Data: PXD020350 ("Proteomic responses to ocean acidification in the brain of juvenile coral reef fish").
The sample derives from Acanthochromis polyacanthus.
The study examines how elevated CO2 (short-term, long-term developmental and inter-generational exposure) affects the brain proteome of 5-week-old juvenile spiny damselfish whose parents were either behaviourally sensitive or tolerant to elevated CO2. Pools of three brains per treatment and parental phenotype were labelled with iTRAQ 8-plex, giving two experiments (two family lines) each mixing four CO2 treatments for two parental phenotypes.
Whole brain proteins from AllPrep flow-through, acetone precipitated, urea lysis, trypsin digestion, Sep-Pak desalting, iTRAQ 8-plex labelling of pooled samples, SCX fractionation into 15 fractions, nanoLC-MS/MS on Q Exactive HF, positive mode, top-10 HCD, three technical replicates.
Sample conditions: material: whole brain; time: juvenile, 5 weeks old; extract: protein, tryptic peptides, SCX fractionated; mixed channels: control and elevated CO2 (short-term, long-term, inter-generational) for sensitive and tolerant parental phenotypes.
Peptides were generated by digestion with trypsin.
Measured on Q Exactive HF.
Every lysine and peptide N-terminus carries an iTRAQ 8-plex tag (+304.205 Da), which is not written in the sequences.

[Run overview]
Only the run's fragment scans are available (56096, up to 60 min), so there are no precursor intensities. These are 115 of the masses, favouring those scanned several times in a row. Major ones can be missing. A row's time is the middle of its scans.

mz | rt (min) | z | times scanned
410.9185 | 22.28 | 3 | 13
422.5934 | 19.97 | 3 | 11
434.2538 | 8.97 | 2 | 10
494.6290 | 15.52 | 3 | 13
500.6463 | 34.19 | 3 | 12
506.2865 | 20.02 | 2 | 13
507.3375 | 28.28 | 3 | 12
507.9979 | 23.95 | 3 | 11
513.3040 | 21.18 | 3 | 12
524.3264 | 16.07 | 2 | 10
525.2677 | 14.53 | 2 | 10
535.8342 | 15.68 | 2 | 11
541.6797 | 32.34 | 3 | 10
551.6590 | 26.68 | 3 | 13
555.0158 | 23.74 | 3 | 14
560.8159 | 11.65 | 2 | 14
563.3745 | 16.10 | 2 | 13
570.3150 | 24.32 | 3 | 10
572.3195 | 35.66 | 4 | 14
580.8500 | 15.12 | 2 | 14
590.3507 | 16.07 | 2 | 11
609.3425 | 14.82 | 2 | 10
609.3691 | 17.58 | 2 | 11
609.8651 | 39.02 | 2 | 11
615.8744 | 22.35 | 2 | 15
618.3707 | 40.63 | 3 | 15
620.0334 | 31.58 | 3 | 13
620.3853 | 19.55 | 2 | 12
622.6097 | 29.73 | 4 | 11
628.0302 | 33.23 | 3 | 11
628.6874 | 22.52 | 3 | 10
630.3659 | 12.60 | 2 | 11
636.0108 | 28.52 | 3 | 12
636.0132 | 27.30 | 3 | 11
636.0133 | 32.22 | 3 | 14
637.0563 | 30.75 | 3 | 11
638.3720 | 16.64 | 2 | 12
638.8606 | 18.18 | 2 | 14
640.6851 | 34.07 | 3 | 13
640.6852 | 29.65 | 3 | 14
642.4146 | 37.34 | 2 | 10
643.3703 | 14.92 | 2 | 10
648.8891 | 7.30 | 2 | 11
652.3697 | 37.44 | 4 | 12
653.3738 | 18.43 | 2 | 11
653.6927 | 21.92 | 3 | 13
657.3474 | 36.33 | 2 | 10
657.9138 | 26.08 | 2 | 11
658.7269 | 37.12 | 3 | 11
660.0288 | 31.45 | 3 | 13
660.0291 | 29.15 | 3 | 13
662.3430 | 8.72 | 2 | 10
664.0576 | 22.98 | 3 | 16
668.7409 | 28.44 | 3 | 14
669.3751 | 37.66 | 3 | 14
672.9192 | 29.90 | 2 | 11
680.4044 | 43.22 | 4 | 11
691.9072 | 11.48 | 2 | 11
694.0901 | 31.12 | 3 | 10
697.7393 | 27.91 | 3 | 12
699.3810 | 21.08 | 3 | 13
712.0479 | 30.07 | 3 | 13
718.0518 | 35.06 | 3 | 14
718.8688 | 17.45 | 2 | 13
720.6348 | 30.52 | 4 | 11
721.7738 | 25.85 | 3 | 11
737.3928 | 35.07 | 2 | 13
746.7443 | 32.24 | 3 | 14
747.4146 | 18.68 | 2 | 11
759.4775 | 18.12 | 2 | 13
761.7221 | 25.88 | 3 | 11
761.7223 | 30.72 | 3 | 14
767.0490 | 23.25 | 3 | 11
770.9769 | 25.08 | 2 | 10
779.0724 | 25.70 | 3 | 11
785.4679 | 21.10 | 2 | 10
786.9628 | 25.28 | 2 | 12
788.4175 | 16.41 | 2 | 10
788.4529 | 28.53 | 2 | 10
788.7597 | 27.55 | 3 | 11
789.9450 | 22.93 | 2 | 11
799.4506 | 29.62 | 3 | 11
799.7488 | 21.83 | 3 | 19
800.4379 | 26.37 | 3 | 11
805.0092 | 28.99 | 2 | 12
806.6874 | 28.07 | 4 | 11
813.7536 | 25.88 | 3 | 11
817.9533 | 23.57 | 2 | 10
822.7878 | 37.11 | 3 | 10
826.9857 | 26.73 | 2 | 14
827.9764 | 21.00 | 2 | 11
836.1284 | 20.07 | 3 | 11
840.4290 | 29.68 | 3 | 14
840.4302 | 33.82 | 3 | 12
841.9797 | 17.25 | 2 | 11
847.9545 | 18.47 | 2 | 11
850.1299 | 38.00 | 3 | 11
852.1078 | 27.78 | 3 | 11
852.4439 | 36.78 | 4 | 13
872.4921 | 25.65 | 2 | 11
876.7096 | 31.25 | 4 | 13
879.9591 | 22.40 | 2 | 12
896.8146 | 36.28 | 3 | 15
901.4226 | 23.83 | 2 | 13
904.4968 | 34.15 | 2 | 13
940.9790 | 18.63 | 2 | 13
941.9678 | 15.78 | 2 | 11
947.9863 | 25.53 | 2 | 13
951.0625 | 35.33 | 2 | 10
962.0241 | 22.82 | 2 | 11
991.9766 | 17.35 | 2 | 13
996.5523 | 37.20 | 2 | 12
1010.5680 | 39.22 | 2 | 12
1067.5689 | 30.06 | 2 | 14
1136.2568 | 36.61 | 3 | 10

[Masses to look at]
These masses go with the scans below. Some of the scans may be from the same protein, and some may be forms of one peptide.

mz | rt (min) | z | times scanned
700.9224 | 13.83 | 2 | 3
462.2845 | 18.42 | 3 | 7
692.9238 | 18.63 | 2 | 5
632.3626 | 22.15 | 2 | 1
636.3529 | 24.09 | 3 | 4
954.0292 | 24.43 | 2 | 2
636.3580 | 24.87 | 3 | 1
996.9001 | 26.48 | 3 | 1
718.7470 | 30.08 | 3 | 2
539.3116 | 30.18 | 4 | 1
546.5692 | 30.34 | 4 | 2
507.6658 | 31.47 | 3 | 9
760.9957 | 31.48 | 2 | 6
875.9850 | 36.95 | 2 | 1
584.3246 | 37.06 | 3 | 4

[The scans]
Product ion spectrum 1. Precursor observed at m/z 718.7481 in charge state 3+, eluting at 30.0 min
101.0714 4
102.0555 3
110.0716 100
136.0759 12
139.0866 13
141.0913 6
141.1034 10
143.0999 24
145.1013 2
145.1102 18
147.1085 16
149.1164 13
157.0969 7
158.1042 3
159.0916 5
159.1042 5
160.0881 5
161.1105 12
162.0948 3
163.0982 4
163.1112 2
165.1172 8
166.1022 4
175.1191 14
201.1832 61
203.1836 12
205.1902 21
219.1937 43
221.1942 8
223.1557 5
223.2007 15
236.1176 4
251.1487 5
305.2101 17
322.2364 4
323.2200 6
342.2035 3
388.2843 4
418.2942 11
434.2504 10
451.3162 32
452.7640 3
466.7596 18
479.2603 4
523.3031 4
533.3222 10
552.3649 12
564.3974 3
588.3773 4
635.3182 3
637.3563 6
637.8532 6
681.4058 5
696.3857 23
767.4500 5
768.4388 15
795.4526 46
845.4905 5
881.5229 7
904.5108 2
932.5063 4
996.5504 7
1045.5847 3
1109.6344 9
Annotated peaks:
y1 451.3162
y2 552.3649
y3 681.4058
y4 768.4388
y5 881.5229
y6 996.5504
y7 1109.6344
b1 434.2504
b2 533.3222
b3 696.3857
b4 795.4526
b5 932.5063
b5(2+) 466.7596
b6(2+) 523.3031
b8(2+) 637.3563
a5 904.5108
internal-HI-CO 223.1557
internal-HI 251.1487
internal-ILD 342.2035
internal-HILD 479.2603
imm. E 102.0555
imm. H 110.0716
imm. Y 136.0759
tag ion 305.2101
b8(2+) M+1 637.8532
Call: EVYVHILDLSETK
ID confidence: 99%
Other candidates: nothing close

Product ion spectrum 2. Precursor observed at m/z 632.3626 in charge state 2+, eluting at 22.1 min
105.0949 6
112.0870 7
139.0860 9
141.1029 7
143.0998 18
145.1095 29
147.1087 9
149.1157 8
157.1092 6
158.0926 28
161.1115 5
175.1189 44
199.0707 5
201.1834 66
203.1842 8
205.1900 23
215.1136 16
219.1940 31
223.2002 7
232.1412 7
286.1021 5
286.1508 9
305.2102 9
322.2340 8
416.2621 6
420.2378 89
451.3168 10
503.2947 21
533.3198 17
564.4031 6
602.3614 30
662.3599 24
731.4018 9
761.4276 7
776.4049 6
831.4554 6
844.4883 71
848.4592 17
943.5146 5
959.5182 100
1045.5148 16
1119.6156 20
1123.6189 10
Annotated peaks:
y1 175.1189
y2 232.1412
y4 416.2621
y5 503.2947
y6 602.3614
y7 731.4018
y8 844.4883
b1 420.2378
b2 533.3198
b3 662.3599
b4 761.4276
b5 848.4592
y1-H2O 157.1092
y1-NH3 158.0926
y2-NH3 215.1136
y3-NH3 286.1508
imm. R-NH3 112.0870
tag ion 305.2102
Call: DLEVSLAGR
ID confidence: 99%
Other candidates: nothing close

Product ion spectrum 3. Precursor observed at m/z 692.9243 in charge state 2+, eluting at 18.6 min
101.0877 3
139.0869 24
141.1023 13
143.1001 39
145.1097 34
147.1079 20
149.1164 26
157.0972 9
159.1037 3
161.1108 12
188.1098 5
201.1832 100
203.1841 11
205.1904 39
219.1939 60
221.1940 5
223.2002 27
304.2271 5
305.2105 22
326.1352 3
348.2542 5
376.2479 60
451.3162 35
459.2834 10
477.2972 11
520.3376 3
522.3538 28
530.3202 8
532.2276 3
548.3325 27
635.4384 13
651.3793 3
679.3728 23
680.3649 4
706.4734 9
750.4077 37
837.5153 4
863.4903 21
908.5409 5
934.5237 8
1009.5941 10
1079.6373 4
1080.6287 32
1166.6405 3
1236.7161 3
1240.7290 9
Annotated peaks:
y1 451.3162
y2 522.3538
y3 635.4384
y4 706.4734
y5 837.5153
y6 908.5409
y7 1009.5941
b1 376.2479
b2 477.2972
b3 548.3325
b4 679.3728
b5 750.4077
b6 863.4903
b7 934.5237
b2-H2O 459.2834
b3-H2O 530.3202
a1 348.2542
a3 520.3376
a4 651.3793
tag ion 305.2105
Call: ATAMAIAK
ID confidence: 99%
Other candidates: nothing close

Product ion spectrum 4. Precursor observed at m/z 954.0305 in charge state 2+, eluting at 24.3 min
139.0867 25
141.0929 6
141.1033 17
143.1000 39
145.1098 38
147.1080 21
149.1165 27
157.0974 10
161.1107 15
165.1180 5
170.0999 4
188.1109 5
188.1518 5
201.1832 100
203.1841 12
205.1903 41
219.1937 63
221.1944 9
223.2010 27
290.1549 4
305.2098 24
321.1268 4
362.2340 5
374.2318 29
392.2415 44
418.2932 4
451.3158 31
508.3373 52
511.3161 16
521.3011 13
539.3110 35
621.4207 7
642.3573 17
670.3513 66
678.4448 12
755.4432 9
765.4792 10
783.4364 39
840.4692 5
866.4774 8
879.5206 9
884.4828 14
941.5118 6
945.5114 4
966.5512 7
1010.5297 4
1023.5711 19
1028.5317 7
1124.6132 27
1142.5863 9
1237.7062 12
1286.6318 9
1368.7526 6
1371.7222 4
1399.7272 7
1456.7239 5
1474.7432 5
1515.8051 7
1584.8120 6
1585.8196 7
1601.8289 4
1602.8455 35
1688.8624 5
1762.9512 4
Annotated peaks:
y1 451.3158
y2 508.3373
y3 621.4207
y4 678.4448
y5 765.4792
y6 879.5206
y7 966.5512
y8 1023.5711
y9 1124.6132
y10 1237.7062
y11 1368.7526
y12 1515.8051
b1 392.2415
b2 539.3110
b3 670.3513
b4 783.4364
b5 884.4828
b6 941.5118
b7 1028.5317
b8 1142.5863
b10 1286.6318
b11 1399.7272
b12 1456.7239
b2-H2O 521.3011
b5-H2O 866.4774
b7-H2O 1010.5297
a2 511.3161
a3 642.3573
a4 755.4432
a11 1371.7222
precursor-NH3(2+) 945.5114
tag ion 305.2098
Call: SFMITGSNSGIGK
ID confidence: 99%
Other candidates: nothing close

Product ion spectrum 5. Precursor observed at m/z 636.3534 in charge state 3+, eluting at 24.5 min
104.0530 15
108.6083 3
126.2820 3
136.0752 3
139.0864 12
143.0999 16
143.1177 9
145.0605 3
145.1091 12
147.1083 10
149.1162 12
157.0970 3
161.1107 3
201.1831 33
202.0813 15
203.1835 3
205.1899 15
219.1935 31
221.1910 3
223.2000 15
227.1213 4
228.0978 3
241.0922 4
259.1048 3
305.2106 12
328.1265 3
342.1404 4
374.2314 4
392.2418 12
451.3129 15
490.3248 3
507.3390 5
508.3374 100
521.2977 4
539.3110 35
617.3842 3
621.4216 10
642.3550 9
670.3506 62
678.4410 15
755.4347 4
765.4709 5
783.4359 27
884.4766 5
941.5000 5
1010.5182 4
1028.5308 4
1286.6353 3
The same neutral mass as scan 4, in a different charge state and at about the same time. Recurring here: that scan's b6, b7, b10, y1, y2, y3, y4 and y5.
Annotated peaks:
y1 451.3129
y2 508.3374
y3 621.4216
y4 678.4410
y5 765.4709
b1 392.2418
b2 539.3110
b3 670.3506
b4 783.4359
b5 884.4766
b6 941.5000
b7 1028.5308
b10 1286.6353
y2-H2O 490.3248
y5-H2O(2+) 374.2314
b2-H2O 521.2977
b7-H2O 1010.5182
a3 642.3550
a4 755.4347
internal-GS 145.0605
internal-SN 202.0813
imm. M 104.0530
tag ion 305.2106
Call: SFMITGSNSGIGK
ID confidence: 99%
Other candidates: nothing close

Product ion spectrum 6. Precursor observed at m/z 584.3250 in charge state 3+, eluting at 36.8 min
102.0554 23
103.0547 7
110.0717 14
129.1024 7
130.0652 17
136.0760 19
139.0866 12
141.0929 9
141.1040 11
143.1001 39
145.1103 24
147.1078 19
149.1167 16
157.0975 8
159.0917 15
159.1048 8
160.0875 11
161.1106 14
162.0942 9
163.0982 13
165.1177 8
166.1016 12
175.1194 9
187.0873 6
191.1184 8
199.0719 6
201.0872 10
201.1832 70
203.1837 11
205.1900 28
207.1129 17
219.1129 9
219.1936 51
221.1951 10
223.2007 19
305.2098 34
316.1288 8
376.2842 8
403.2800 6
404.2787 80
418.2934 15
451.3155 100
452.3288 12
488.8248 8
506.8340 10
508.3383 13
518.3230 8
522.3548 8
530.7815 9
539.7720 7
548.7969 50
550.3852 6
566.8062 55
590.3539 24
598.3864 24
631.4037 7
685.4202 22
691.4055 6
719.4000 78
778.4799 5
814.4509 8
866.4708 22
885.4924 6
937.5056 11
Annotated peaks:
y1 451.3155
y2 598.3864
y3 685.4202
y4 814.4509
y5 885.4924
b1 404.2787
b2 590.3539
b3 719.4000
b4 866.4708
b5 937.5056
a1 376.2842
a3 691.4055
imm. E 102.0554
imm. W 159.0917
tag ion 305.2098
Call: VWEFAESFK
ID confidence: 99%
Other candidates: nothing close

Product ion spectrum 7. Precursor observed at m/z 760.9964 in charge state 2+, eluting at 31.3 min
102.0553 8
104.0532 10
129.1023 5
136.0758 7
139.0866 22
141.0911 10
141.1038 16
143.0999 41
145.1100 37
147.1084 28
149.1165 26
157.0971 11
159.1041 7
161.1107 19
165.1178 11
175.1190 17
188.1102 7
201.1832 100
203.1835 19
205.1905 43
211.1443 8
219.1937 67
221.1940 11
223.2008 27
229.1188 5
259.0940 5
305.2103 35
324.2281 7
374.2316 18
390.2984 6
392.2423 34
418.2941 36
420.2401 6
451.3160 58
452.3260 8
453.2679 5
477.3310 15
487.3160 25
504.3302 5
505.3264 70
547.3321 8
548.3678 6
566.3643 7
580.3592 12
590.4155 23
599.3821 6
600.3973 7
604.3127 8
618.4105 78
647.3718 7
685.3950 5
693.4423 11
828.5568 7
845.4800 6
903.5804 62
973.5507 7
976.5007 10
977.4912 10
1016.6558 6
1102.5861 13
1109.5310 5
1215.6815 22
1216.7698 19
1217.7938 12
Annotated peaks:
y1 451.3160
y2 580.3592
y3 693.4423
y5 903.5804
y6 1016.6558
b1 392.2423
b2 505.3264
b3 618.4105
b2-H2O 487.3160
b3-H2O 600.3973
a2 477.3310
a3 590.4155
internal-LIP 324.2281
internal-PLLE 453.2679
imm. E 102.0553
tag ion 305.2103
Call: SLIPLLEK
ID confidence: 99%
Other candidates: nothing close

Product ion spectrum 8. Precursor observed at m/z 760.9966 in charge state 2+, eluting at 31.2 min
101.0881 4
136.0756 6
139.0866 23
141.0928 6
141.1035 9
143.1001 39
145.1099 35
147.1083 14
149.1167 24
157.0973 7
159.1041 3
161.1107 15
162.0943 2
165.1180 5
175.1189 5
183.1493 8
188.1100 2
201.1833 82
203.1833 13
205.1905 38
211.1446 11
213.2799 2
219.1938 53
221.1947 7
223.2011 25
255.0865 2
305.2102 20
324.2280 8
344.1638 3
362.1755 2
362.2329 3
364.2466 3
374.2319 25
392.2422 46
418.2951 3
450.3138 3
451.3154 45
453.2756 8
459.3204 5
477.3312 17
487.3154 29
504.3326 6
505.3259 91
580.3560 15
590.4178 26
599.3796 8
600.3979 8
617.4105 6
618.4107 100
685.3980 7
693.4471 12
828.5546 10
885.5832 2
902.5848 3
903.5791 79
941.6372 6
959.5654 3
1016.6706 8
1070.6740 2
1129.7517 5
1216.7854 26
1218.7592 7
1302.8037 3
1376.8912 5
The same precursor as scan 7 and at about the same time. Shared peaks include scan 7's b1, b2, b3, y1, y2, y3, y5 and y6.
Annotated peaks:
y1 451.3154
y2 580.3560
y3 693.4471
y5 903.5791
y6 1016.6706
y7 1129.7517
b1 392.2422
b2 505.3259
b3 618.4107
b5 828.5546
b6 941.6372
b7 1070.6740
y5-H2O 885.5832
b2-H2O 487.3154
b3-H2O 600.3979
a1 364.2466
a2 477.3312
a3 590.4178
internal-IP-CO 183.1493
internal-IP 211.1446
internal-LIP 324.2280
tag ion 305.2102
Call: SLIPLLEK
ID confidence: 99%
Other candidates: nothing close

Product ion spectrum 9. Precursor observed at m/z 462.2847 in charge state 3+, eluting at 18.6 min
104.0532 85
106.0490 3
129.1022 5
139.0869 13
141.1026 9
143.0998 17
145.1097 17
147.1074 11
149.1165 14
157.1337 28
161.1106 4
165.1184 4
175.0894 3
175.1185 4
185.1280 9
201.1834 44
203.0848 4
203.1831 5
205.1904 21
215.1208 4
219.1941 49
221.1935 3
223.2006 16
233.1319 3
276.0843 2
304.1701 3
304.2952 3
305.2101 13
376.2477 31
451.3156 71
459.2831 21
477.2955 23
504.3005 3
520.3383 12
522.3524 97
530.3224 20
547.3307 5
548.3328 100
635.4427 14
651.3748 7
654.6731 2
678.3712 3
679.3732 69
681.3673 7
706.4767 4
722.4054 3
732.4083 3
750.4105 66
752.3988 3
The same neutral mass as scan 3, in a different charge state and at about the same time. The peaks in common include that scan's b2, b3, b4, b5, y1, y2, y3 and y4.
Annotated peaks:
y1 451.3156
y2 522.3524
y3 635.4427
y4 706.4767
b1 376.2477
b2 477.2955
b3 548.3328
b4 679.3732
b5 750.4105
b2-H2O 459.2831
b3-H2O 530.3224
b5-H2O 732.4083
a3 520.3383
a4 651.3748
internal-AI-CO 157.1337
internal-AM-CO 175.0894
internal-AI 185.1280
internal-AM 203.0848
imm. M 104.0532
tag ion 305.2101
Call: ATAMAIAK
ID confidence: 99%
Other candidates: nothing close

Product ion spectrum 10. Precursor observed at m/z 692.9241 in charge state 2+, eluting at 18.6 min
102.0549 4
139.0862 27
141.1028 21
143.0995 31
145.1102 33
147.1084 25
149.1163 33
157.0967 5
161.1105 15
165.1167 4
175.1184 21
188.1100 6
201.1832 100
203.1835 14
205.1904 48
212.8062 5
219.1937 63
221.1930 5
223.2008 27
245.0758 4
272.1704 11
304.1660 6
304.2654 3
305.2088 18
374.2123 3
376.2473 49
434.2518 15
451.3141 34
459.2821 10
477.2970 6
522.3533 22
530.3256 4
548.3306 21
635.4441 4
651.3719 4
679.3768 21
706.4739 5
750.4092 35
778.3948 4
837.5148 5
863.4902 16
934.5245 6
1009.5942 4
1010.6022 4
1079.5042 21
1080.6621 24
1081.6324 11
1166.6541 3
The same precursor as scan 3 and at about the same time. Shared peaks include scan 3's b6, b7, y1, y2, y3, y4, y5 and y7.
Annotated peaks:
y1 451.3141
y2 522.3533
y3 635.4441
y4 706.4739
y5 837.5148
y7 1009.5942
b1 376.2473
b2 477.2970
b3 548.3306
b4 679.3768
b5 750.4092
b6 863.4902
b7 934.5245
b2-H2O 459.2821
b3-H2O 530.3256
tag ion 305.2088
y7 M+1 1010.6022
Call: ATAMAIAK
ID confidence: 99%
Other candidates: nothing close

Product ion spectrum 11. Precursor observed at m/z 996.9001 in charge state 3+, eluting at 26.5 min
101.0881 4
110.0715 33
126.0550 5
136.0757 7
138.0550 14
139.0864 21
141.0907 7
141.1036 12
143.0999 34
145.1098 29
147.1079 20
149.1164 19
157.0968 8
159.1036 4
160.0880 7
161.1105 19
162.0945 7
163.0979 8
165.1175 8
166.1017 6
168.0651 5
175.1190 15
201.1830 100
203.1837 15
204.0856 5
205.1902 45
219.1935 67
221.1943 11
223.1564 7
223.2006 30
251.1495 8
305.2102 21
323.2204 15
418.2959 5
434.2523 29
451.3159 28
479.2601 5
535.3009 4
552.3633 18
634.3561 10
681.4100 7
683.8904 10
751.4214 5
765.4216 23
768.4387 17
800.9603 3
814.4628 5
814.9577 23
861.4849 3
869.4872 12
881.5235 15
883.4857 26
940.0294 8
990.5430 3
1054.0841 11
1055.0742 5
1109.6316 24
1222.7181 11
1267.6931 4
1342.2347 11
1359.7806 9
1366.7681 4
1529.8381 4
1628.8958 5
Annotated peaks:
y1 451.3159
y2 552.3633
y3 681.4100
y4 768.4387
y5 881.5235
y7 1109.6316
y8 1222.7181
y9 1359.7806
b1 434.2523
b2 535.3009
b6 1267.6931
b6(2+) 634.3561
b7 1366.7681
b7(2+) 683.8904
b8 1529.8381
b8(2+) 765.4216
b9 1628.8958
b9(2+) 814.9577
b10(2+) 883.4857
b11(2+) 940.0294
b13(2+) 1054.0841
y4-NH3 751.4214
internal-HILD 479.2601
imm. H 110.0715
imm. Y 136.0757
tag ion 305.2102
Call: ETGNKEVYVHILDLSETK via the M+1 peak
ID confidence: 99%
Other candidates: nothing close

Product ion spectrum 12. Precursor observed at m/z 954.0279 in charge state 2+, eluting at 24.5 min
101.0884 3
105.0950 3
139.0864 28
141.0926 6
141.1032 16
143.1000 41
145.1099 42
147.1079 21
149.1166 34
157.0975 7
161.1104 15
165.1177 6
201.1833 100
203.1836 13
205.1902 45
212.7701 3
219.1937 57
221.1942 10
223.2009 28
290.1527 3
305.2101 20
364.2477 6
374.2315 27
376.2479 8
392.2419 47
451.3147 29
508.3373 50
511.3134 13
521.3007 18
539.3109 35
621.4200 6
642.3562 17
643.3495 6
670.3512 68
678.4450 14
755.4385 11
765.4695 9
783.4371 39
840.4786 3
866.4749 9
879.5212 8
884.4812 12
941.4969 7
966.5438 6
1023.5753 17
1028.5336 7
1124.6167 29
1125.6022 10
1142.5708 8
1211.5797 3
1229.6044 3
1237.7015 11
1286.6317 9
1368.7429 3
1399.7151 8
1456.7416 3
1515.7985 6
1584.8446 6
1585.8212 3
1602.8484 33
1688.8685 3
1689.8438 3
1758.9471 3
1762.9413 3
The same neutral mass as scan 5, at another charge and at about the same time. Shared peaks include that scan's b6, b7, b10, y1, y2, y3, y4 and y5.
Annotated peaks:
y1 451.3147
y2 508.3373
y3 621.4200
y4 678.4450
y5 765.4695
y6 879.5212
y7 966.5438
y8 1023.5753
y9 1124.6167
y10 1237.7015
y11 1368.7429
y12 1515.7985
b1 392.2419
b2 539.3109
b3 670.3512
b4 783.4371
b5 884.4812
b6 941.4969
b7 1028.5336
b8 1142.5708
b9 1229.6044
b10 1286.6317
b11 1399.7151
b12 1456.7416
b2-H2O 521.3007
b5-H2O 866.4749
b9-H2O 1211.5797
a1 364.2477
a2 511.3134
a3 642.3562
a4 755.4385
tag ion 305.2101
Call: SFMITGSNSGIGK
ID confidence: 99%
Other candidates: nothing close

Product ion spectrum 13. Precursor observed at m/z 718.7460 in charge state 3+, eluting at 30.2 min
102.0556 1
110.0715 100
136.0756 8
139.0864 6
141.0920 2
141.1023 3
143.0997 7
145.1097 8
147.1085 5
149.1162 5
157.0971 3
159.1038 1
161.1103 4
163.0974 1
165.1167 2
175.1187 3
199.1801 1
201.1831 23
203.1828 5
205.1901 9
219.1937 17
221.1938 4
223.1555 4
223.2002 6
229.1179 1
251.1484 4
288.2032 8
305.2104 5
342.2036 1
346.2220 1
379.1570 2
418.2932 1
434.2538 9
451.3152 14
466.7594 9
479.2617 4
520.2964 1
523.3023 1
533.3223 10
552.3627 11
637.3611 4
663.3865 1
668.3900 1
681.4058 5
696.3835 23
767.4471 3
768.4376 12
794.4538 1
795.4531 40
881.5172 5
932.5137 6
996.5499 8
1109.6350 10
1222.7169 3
Same precursor as scan 1 and at about the same time. Recurring here: scan 1's b8(2+), y1, y2, y3, y4, y5, y6 and y7.
Annotated peaks:
y1 451.3152
y2 552.3627
y3 681.4058
y4 768.4376
y5 881.5172
y6 996.5499
y7 1109.6350
y8 1222.7169
b1 434.2538
b2 533.3223
b3 696.3835
b4 795.4531
b5 932.5137
b5(2+) 466.7594
b6(2+) 523.3023
b8(2+) 637.3611
a3 668.3900
internal-HI-CO 223.1555
internal-LD 229.1179
internal-HI 251.1484
internal-ILD 342.2036
internal-HILD 479.2617
imm. E 102.0556
imm. H 110.0715
imm. Y 136.0756
tag ion 305.2104
Call: EVYVHILDLSETK
ID confidence: 99%
Other candidates: nothing close

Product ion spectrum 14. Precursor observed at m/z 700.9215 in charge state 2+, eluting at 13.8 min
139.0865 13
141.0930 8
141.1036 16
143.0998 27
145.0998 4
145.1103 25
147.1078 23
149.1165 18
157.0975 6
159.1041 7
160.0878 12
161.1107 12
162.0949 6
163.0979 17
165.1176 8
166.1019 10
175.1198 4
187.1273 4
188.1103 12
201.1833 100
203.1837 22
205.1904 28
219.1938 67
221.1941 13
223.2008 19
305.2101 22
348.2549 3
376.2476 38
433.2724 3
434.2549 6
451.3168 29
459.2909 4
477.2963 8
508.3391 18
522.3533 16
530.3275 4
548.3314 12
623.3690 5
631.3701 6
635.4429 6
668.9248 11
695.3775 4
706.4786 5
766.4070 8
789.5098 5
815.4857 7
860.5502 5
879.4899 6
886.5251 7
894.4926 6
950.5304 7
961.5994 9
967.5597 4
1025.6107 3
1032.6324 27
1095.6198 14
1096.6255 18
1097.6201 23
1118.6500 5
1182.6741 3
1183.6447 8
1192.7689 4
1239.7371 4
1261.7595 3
Against scan 3, the neutral mass is about 15.99 Da heavier. Recurring here: that scan's b1, b2, b3, y1, y2, y3 and y4. Shifted by that mass: scan 3's b4 to 695.3775, b5 to 766.4070, b6 to 879.4899, b7 to 950.5304, y7 to 1025.6107.
Annotated peaks:
y1 451.3168
y2 522.3533
y3 635.4429
y4 706.4786
y7 1025.6107
b1 376.2476
b2 477.2963
b3 548.3314
b4 695.3775
b5 766.4070
b6 879.4899
b7 950.5304
y5-CH4SO 789.5098
y6-CH4SO 860.5502
y7-CH4SO 961.5994
b2-H2O 459.2909
b3-H2O 530.3275
b4-CH4SO 631.3701
b7-CH4SO 886.5251
a1 348.2549
precursor-CH4SO(2+) 668.9248
tag ion 305.2101
Call: ATAM[Oxidation]AIAK
ID confidence: 99%
Other candidates: nothing close

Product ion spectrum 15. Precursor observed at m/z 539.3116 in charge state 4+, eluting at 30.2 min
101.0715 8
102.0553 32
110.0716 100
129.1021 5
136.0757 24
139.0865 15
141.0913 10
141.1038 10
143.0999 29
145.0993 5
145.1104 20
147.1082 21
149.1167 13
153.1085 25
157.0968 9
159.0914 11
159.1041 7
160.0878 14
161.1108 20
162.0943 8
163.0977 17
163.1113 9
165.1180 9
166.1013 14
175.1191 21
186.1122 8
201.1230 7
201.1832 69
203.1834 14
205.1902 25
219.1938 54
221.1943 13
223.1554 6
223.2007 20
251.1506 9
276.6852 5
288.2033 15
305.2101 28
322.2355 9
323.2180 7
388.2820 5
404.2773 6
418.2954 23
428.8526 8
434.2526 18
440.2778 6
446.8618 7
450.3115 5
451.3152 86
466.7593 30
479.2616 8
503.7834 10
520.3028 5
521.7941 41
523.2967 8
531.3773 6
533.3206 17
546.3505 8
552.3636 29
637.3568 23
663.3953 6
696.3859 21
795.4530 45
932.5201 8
Same neutral mass as scan 13, at another charge and at about the same time. Shared peaks include scan 13's b3, b4, b5, b5(2+), b6(2+), b8(2+), y1 and y2.
Annotated peaks:
y1 451.3152
y2 552.3636
y2(2+) 276.6852
b1 434.2526
b2 533.3206
b3 696.3859
b4 795.4530
b5 932.5201
b5(2+) 466.7593
b6(2+) 523.2967
b8(2+) 637.3568
y3-H2O 663.3953
internal-HILD 479.2616
imm. E 102.0553
imm. H 110.0716
imm. Y 136.0757
tag ion 305.2101
Call: EVYVHILDLSETK
ID confidence: 99%
Other candidates: nothing close

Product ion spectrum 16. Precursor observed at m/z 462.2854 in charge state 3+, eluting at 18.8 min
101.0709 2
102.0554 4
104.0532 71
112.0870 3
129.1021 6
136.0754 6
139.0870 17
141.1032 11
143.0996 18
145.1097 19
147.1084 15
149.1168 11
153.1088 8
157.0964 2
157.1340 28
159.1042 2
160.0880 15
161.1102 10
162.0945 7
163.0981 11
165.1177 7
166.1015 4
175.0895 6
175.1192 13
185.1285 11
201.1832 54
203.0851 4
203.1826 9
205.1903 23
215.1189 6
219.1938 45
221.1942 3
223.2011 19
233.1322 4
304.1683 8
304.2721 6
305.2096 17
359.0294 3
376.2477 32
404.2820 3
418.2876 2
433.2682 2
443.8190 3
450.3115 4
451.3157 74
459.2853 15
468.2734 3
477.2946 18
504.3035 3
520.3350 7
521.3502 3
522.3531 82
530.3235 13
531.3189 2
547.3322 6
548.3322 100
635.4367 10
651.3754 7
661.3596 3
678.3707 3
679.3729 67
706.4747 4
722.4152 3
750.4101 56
The same neutral mass as scan 3, at another charge and at about the same time. Recurring here: scan 3's b2, b3, b4, b5, y1, y2, y3 and y4.
Annotated peaks:
y1 451.3157
y2 522.3531
y3 635.4367
y4 706.4747
b1 376.2477
b2 477.2946
b3 548.3322
b4 679.3729
b5 750.4101
b2-H2O 459.2853
b3-H2O 530.3235
b4-H2O 661.3596
a3 520.3350
a4 651.3754
a5 722.4152
internal-AI-CO 157.1340
internal-AM-CO 175.0895
internal-AI 185.1285
internal-AM 203.0851
imm. M 104.0532
tag ion 305.2096
Call: ATAMAIAK
ID confidence: 99%
Other candidates: nothing close

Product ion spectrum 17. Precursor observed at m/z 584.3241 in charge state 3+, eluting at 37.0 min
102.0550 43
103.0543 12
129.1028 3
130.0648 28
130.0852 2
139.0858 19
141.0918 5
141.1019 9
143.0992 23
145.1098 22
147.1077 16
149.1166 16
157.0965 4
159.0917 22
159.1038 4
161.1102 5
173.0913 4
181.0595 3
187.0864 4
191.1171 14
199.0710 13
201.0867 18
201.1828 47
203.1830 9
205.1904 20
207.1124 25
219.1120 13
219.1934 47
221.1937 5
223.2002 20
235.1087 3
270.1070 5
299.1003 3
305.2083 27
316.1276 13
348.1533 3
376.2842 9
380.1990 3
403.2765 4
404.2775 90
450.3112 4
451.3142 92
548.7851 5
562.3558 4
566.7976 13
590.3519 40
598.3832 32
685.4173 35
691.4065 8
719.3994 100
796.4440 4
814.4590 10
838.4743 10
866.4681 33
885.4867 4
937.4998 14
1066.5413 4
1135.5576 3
The same precursor as scan 6 and at about the same time. The peaks in common include that scan's b3, b4, b5, y1, y2, y3, y4 and y5.
Annotated peaks:
y1 451.3142
y2 598.3832
y3 685.4173
y4 814.4590
y5 885.4867
b1 404.2775
b2 590.3519
b3 719.3994
b4 866.4681
b5 937.4998
b6 1066.5413
y4-H2O 796.4440
b7-H2O 1135.5576
a1 376.2842
a2 562.3558
a3 691.4065
a4 838.4743
internal-AE-CO 173.0913
internal-FA-CO 191.1171
internal-AE 201.0867
internal-FA 219.1120
internal-WE 316.1276
internal-EFA 348.1533
imm. E 102.0550
imm. W 159.0917
tag ion 305.2083
Call: VWEFAESFK
ID confidence: 99%
Other candidates: nothing close

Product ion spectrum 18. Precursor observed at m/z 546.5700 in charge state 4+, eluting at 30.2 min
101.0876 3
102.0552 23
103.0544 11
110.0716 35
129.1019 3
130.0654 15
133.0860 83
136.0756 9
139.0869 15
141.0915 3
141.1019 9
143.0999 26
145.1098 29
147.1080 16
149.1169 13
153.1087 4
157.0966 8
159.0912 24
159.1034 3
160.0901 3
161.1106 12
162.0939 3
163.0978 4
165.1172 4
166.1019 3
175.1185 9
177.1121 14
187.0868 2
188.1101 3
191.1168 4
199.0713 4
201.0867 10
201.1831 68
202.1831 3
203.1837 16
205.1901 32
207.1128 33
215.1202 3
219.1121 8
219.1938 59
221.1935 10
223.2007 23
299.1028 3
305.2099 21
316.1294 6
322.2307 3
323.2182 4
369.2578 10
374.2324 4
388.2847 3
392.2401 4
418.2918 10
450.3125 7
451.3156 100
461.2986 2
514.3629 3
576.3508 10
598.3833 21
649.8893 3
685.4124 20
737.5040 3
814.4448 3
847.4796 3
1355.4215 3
Compared with scan 6, the neutral mass is about 432.30 Da heavier. The peaks in common include that scan's y1, y2 and y3.
Annotated peaks:
y1 451.3156
y2 598.3833
y3 685.4124
b1 737.5040
b1(2+) 369.2578
b4(2+) 576.3508
b5(2+) 649.8893
imm. E 102.0552
imm. W 159.0912
tag ion 305.2099
Call: KVWEFAESFK
ID confidence: 99%
Other candidates: nothing close

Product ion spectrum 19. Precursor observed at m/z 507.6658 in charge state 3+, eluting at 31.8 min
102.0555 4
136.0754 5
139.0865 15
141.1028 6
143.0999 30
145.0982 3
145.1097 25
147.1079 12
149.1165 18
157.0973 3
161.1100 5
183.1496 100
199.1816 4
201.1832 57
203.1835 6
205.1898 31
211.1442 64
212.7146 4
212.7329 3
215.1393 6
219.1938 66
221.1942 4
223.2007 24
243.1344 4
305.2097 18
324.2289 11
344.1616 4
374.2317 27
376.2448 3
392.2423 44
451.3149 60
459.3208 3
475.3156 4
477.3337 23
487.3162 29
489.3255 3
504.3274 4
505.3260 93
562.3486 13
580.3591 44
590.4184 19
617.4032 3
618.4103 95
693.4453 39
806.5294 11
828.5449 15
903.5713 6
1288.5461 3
Same neutral mass as scan 7, in a different charge state and at about the same time. Shared peaks include that scan's b1, b2, b3, y1, y2, y3 and y5.
Annotated peaks:
y1 451.3149
y2 580.3591
y3 693.4453
y4 806.5294
y5 903.5713
b1 392.2423
b2 505.3260
b3 618.4103
b5 828.5449
y2-H2O 562.3486
b2-H2O 487.3162
a2 477.3337
a3 590.4184
internal-IP-CO 183.1496
internal-IP 211.1442
internal-LE-CO 215.1393
internal-LE 243.1344
internal-LIP 324.2289
imm. E 102.0555
tag ion 305.2097
Call: SLIPLLEK
ID confidence: 99%
Other candidates: nothing close

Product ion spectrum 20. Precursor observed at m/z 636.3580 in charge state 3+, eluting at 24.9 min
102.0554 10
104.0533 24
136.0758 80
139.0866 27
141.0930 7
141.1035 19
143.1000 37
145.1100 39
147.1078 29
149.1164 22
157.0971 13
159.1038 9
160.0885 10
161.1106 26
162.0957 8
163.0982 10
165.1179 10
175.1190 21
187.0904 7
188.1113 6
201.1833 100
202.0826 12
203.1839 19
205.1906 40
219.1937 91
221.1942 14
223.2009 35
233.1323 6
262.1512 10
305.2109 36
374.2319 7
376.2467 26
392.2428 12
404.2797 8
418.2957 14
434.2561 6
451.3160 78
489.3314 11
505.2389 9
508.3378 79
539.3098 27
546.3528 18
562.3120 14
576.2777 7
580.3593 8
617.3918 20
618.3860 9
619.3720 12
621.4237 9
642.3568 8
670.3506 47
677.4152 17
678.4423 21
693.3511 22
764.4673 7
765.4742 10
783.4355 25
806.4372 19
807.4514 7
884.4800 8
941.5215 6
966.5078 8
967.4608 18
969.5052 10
The same neutral mass as scan 4, in a different charge state. The peaks in common include that scan's b3, b4, b5, y1, y2, y3, y4 and y5.
Annotated peaks:
y1 451.3160
y2 508.3378
y3 621.4237
y4 678.4423
y5 765.4742
b1 392.2428
b2 539.3098
b3 670.3506
b4 783.4355
b5 884.4800
y5-H2O(2+) 374.2319
a3 642.3568
imm. M 104.0533
tag ion 305.2109
Call: SFMITGSNSGIGK
ID confidence: 99%
Other candidates: nothing close

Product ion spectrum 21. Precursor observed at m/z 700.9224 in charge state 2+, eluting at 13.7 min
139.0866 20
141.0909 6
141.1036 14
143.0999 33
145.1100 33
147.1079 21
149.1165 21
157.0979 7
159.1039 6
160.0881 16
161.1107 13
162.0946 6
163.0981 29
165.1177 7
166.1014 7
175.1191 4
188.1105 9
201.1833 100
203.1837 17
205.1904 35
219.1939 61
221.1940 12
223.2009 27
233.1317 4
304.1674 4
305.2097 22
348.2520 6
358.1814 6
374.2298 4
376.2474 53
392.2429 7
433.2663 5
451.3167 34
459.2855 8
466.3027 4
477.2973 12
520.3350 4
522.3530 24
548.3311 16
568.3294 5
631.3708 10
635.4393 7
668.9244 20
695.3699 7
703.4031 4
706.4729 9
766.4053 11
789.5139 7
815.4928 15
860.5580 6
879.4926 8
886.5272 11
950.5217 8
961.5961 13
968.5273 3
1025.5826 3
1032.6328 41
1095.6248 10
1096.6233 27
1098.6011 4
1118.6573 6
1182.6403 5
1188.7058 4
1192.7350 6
Same precursor as scan 14 and at about the same time. Shared peaks include scan 14's b4, b5, b6, b7, y1, y2, y3 and y4.
Annotated peaks:
y1 451.3167
y2 522.3530
y3 635.4393
y4 706.4729
y7 1025.5826
b1 376.2474
b2 477.2973
b3 548.3311
b4 695.3699
b5 766.4053
b6 879.4926
b7 950.5217
y5-CH4SO 789.5139
y7-CH4SO 961.5961
b2-H2O 459.2855
b4-CH4SO 631.3708
b6-CH4SO 815.4928
b7-CH4SO 886.5272
a1 348.2520
a3 520.3350
precursor-CH4SO(2+) 668.9244
tag ion 305.2097
Call: ATAM[Oxidation]AIAK
ID confidence: 99%
Other candidates: nothing close

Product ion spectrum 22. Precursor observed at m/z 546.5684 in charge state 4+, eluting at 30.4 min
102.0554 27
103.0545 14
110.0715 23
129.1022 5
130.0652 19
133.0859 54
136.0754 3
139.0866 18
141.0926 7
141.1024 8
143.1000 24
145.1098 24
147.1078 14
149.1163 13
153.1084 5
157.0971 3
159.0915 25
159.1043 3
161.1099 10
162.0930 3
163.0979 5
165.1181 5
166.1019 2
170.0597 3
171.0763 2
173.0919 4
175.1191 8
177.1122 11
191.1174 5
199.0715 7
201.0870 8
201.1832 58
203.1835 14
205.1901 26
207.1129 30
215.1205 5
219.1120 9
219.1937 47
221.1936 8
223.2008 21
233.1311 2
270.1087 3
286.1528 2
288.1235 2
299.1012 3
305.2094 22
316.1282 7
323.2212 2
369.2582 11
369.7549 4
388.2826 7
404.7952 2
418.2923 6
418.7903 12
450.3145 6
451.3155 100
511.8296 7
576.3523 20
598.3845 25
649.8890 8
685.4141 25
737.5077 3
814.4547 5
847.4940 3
Same precursor as scan 18 and at about the same time. Shared peaks include that scan's b1, b1(2+), b4(2+), b5(2+), y1, y2 and y3.
Annotated peaks:
y1 451.3155
y2 598.3845
y3 685.4141
y4 814.4547
b1 737.5077
b1(2+) 369.2582
b2(2+) 418.7903
b3(2+) 511.8296
b4(2+) 576.3523
b5(2+) 649.8890
imm. E 102.0554
imm. W 159.0915
tag ion 305.2094
Call: KVWEFAESFK
ID confidence: 99%
Other candidates: nothing close

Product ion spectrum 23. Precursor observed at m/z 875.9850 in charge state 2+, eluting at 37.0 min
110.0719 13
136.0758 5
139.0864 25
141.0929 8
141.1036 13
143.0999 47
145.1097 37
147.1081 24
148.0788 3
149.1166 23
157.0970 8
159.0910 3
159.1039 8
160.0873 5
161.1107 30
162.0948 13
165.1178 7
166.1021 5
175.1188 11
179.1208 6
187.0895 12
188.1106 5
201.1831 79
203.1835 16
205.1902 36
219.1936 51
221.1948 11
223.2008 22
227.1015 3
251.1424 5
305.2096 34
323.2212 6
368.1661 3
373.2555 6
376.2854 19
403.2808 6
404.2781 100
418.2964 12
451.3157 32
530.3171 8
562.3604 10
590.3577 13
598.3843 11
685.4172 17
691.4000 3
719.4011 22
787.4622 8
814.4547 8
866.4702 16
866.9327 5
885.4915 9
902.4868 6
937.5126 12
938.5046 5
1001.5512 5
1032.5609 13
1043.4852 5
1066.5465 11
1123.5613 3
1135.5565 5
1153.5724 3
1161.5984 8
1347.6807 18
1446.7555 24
Same neutral mass as scan 6, in a different charge state and at about the same time. The peaks in common include scan 6's b3, b4, b5, y1, y2, y3, y4 and y5.
Annotated peaks:
y1 451.3157
y2 598.3843
y3 685.4172
y4 814.4547
y5 885.4915
y6 1032.5609
y7 1161.5984
y8 1347.6807
b1 404.2781
b2 590.3577
b3 719.4011
b4 866.4702
b5 937.5126
b6 1066.5465
b7 1153.5724
b7-H2O 1135.5565
a1 376.2854
a2 562.3604
a3 691.4000
imm. W 159.0910
tag ion 305.2096
Call: VWEFAESFK
ID confidence: 99%
Other candidates: nothing close

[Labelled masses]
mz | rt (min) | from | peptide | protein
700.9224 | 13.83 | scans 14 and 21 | ATAM[Oxidation]AIAK | Dehydrogenase/reductase 12-like a (A0A3Q1EZH8)
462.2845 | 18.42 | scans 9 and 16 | ATAMAIAK | Dehydrogenase/reductase 12-like a (A0A3Q1EZH8)
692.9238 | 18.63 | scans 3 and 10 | ATAMAIAK | Dehydrogenase/reductase 12-like a (A0A3Q1EZH8)
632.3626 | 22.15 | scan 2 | DLEVSLAGR | Dehydrogenase/reductase 12-like a (A0A3Q1EZH8)
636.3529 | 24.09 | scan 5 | SFMITGSNSGIGK | Dehydrogenase/reductase 12-like a (A0A3Q1EZH8)
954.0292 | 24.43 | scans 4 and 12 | SFMITGSNSGIGK | Dehydrogenase/reductase 12-like a (A0A3Q1EZH8)
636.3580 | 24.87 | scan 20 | SFMITGSNSGIGK | Dehydrogenase/reductase 12-like a (A0A3Q1EZH8)
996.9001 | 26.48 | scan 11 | ETGNKEVYVHILDLSETK via the M+1 peak | Dehydrogenase/reductase 12-like a (A0A3Q1EZH8)
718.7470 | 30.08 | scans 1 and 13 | EVYVHILDLSETK | Dehydrogenase/reductase 12-like a (A0A3Q1EZH8)
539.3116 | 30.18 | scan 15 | EVYVHILDLSETK | Dehydrogenase/reductase 12-like a (A0A3Q1EZH8)
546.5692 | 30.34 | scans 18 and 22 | KVWEFAESFK | Dehydrogenase/reductase 12-like a (A0A3Q1EZH8)
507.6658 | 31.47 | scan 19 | SLIPLLEK | Dehydrogenase/reductase 12-like a (A0A3Q1EZH8)
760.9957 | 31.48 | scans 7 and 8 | SLIPLLEK | Dehydrogenase/reductase 12-like a (A0A3Q1EZH8)
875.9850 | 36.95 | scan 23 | VWEFAESFK | Dehydrogenase/reductase 12-like a (A0A3Q1EZH8)
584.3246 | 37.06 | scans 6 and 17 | VWEFAESFK | Dehydrogenase/reductase 12-like a (A0A3Q1EZH8)

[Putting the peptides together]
- Scans 1, 2, 3, 4, 5, 6, 7, 8, 9, 10, 11, 12, 13, 14, 15, 16, 17, 18, 19, 20, 21, 22 and 23: 8 peptides of Dehydrogenase/reductase 12-like a (A0A3Q1EZH8). These scans cover residues 33-62, 87-114 and 158-165 of its 320 residues.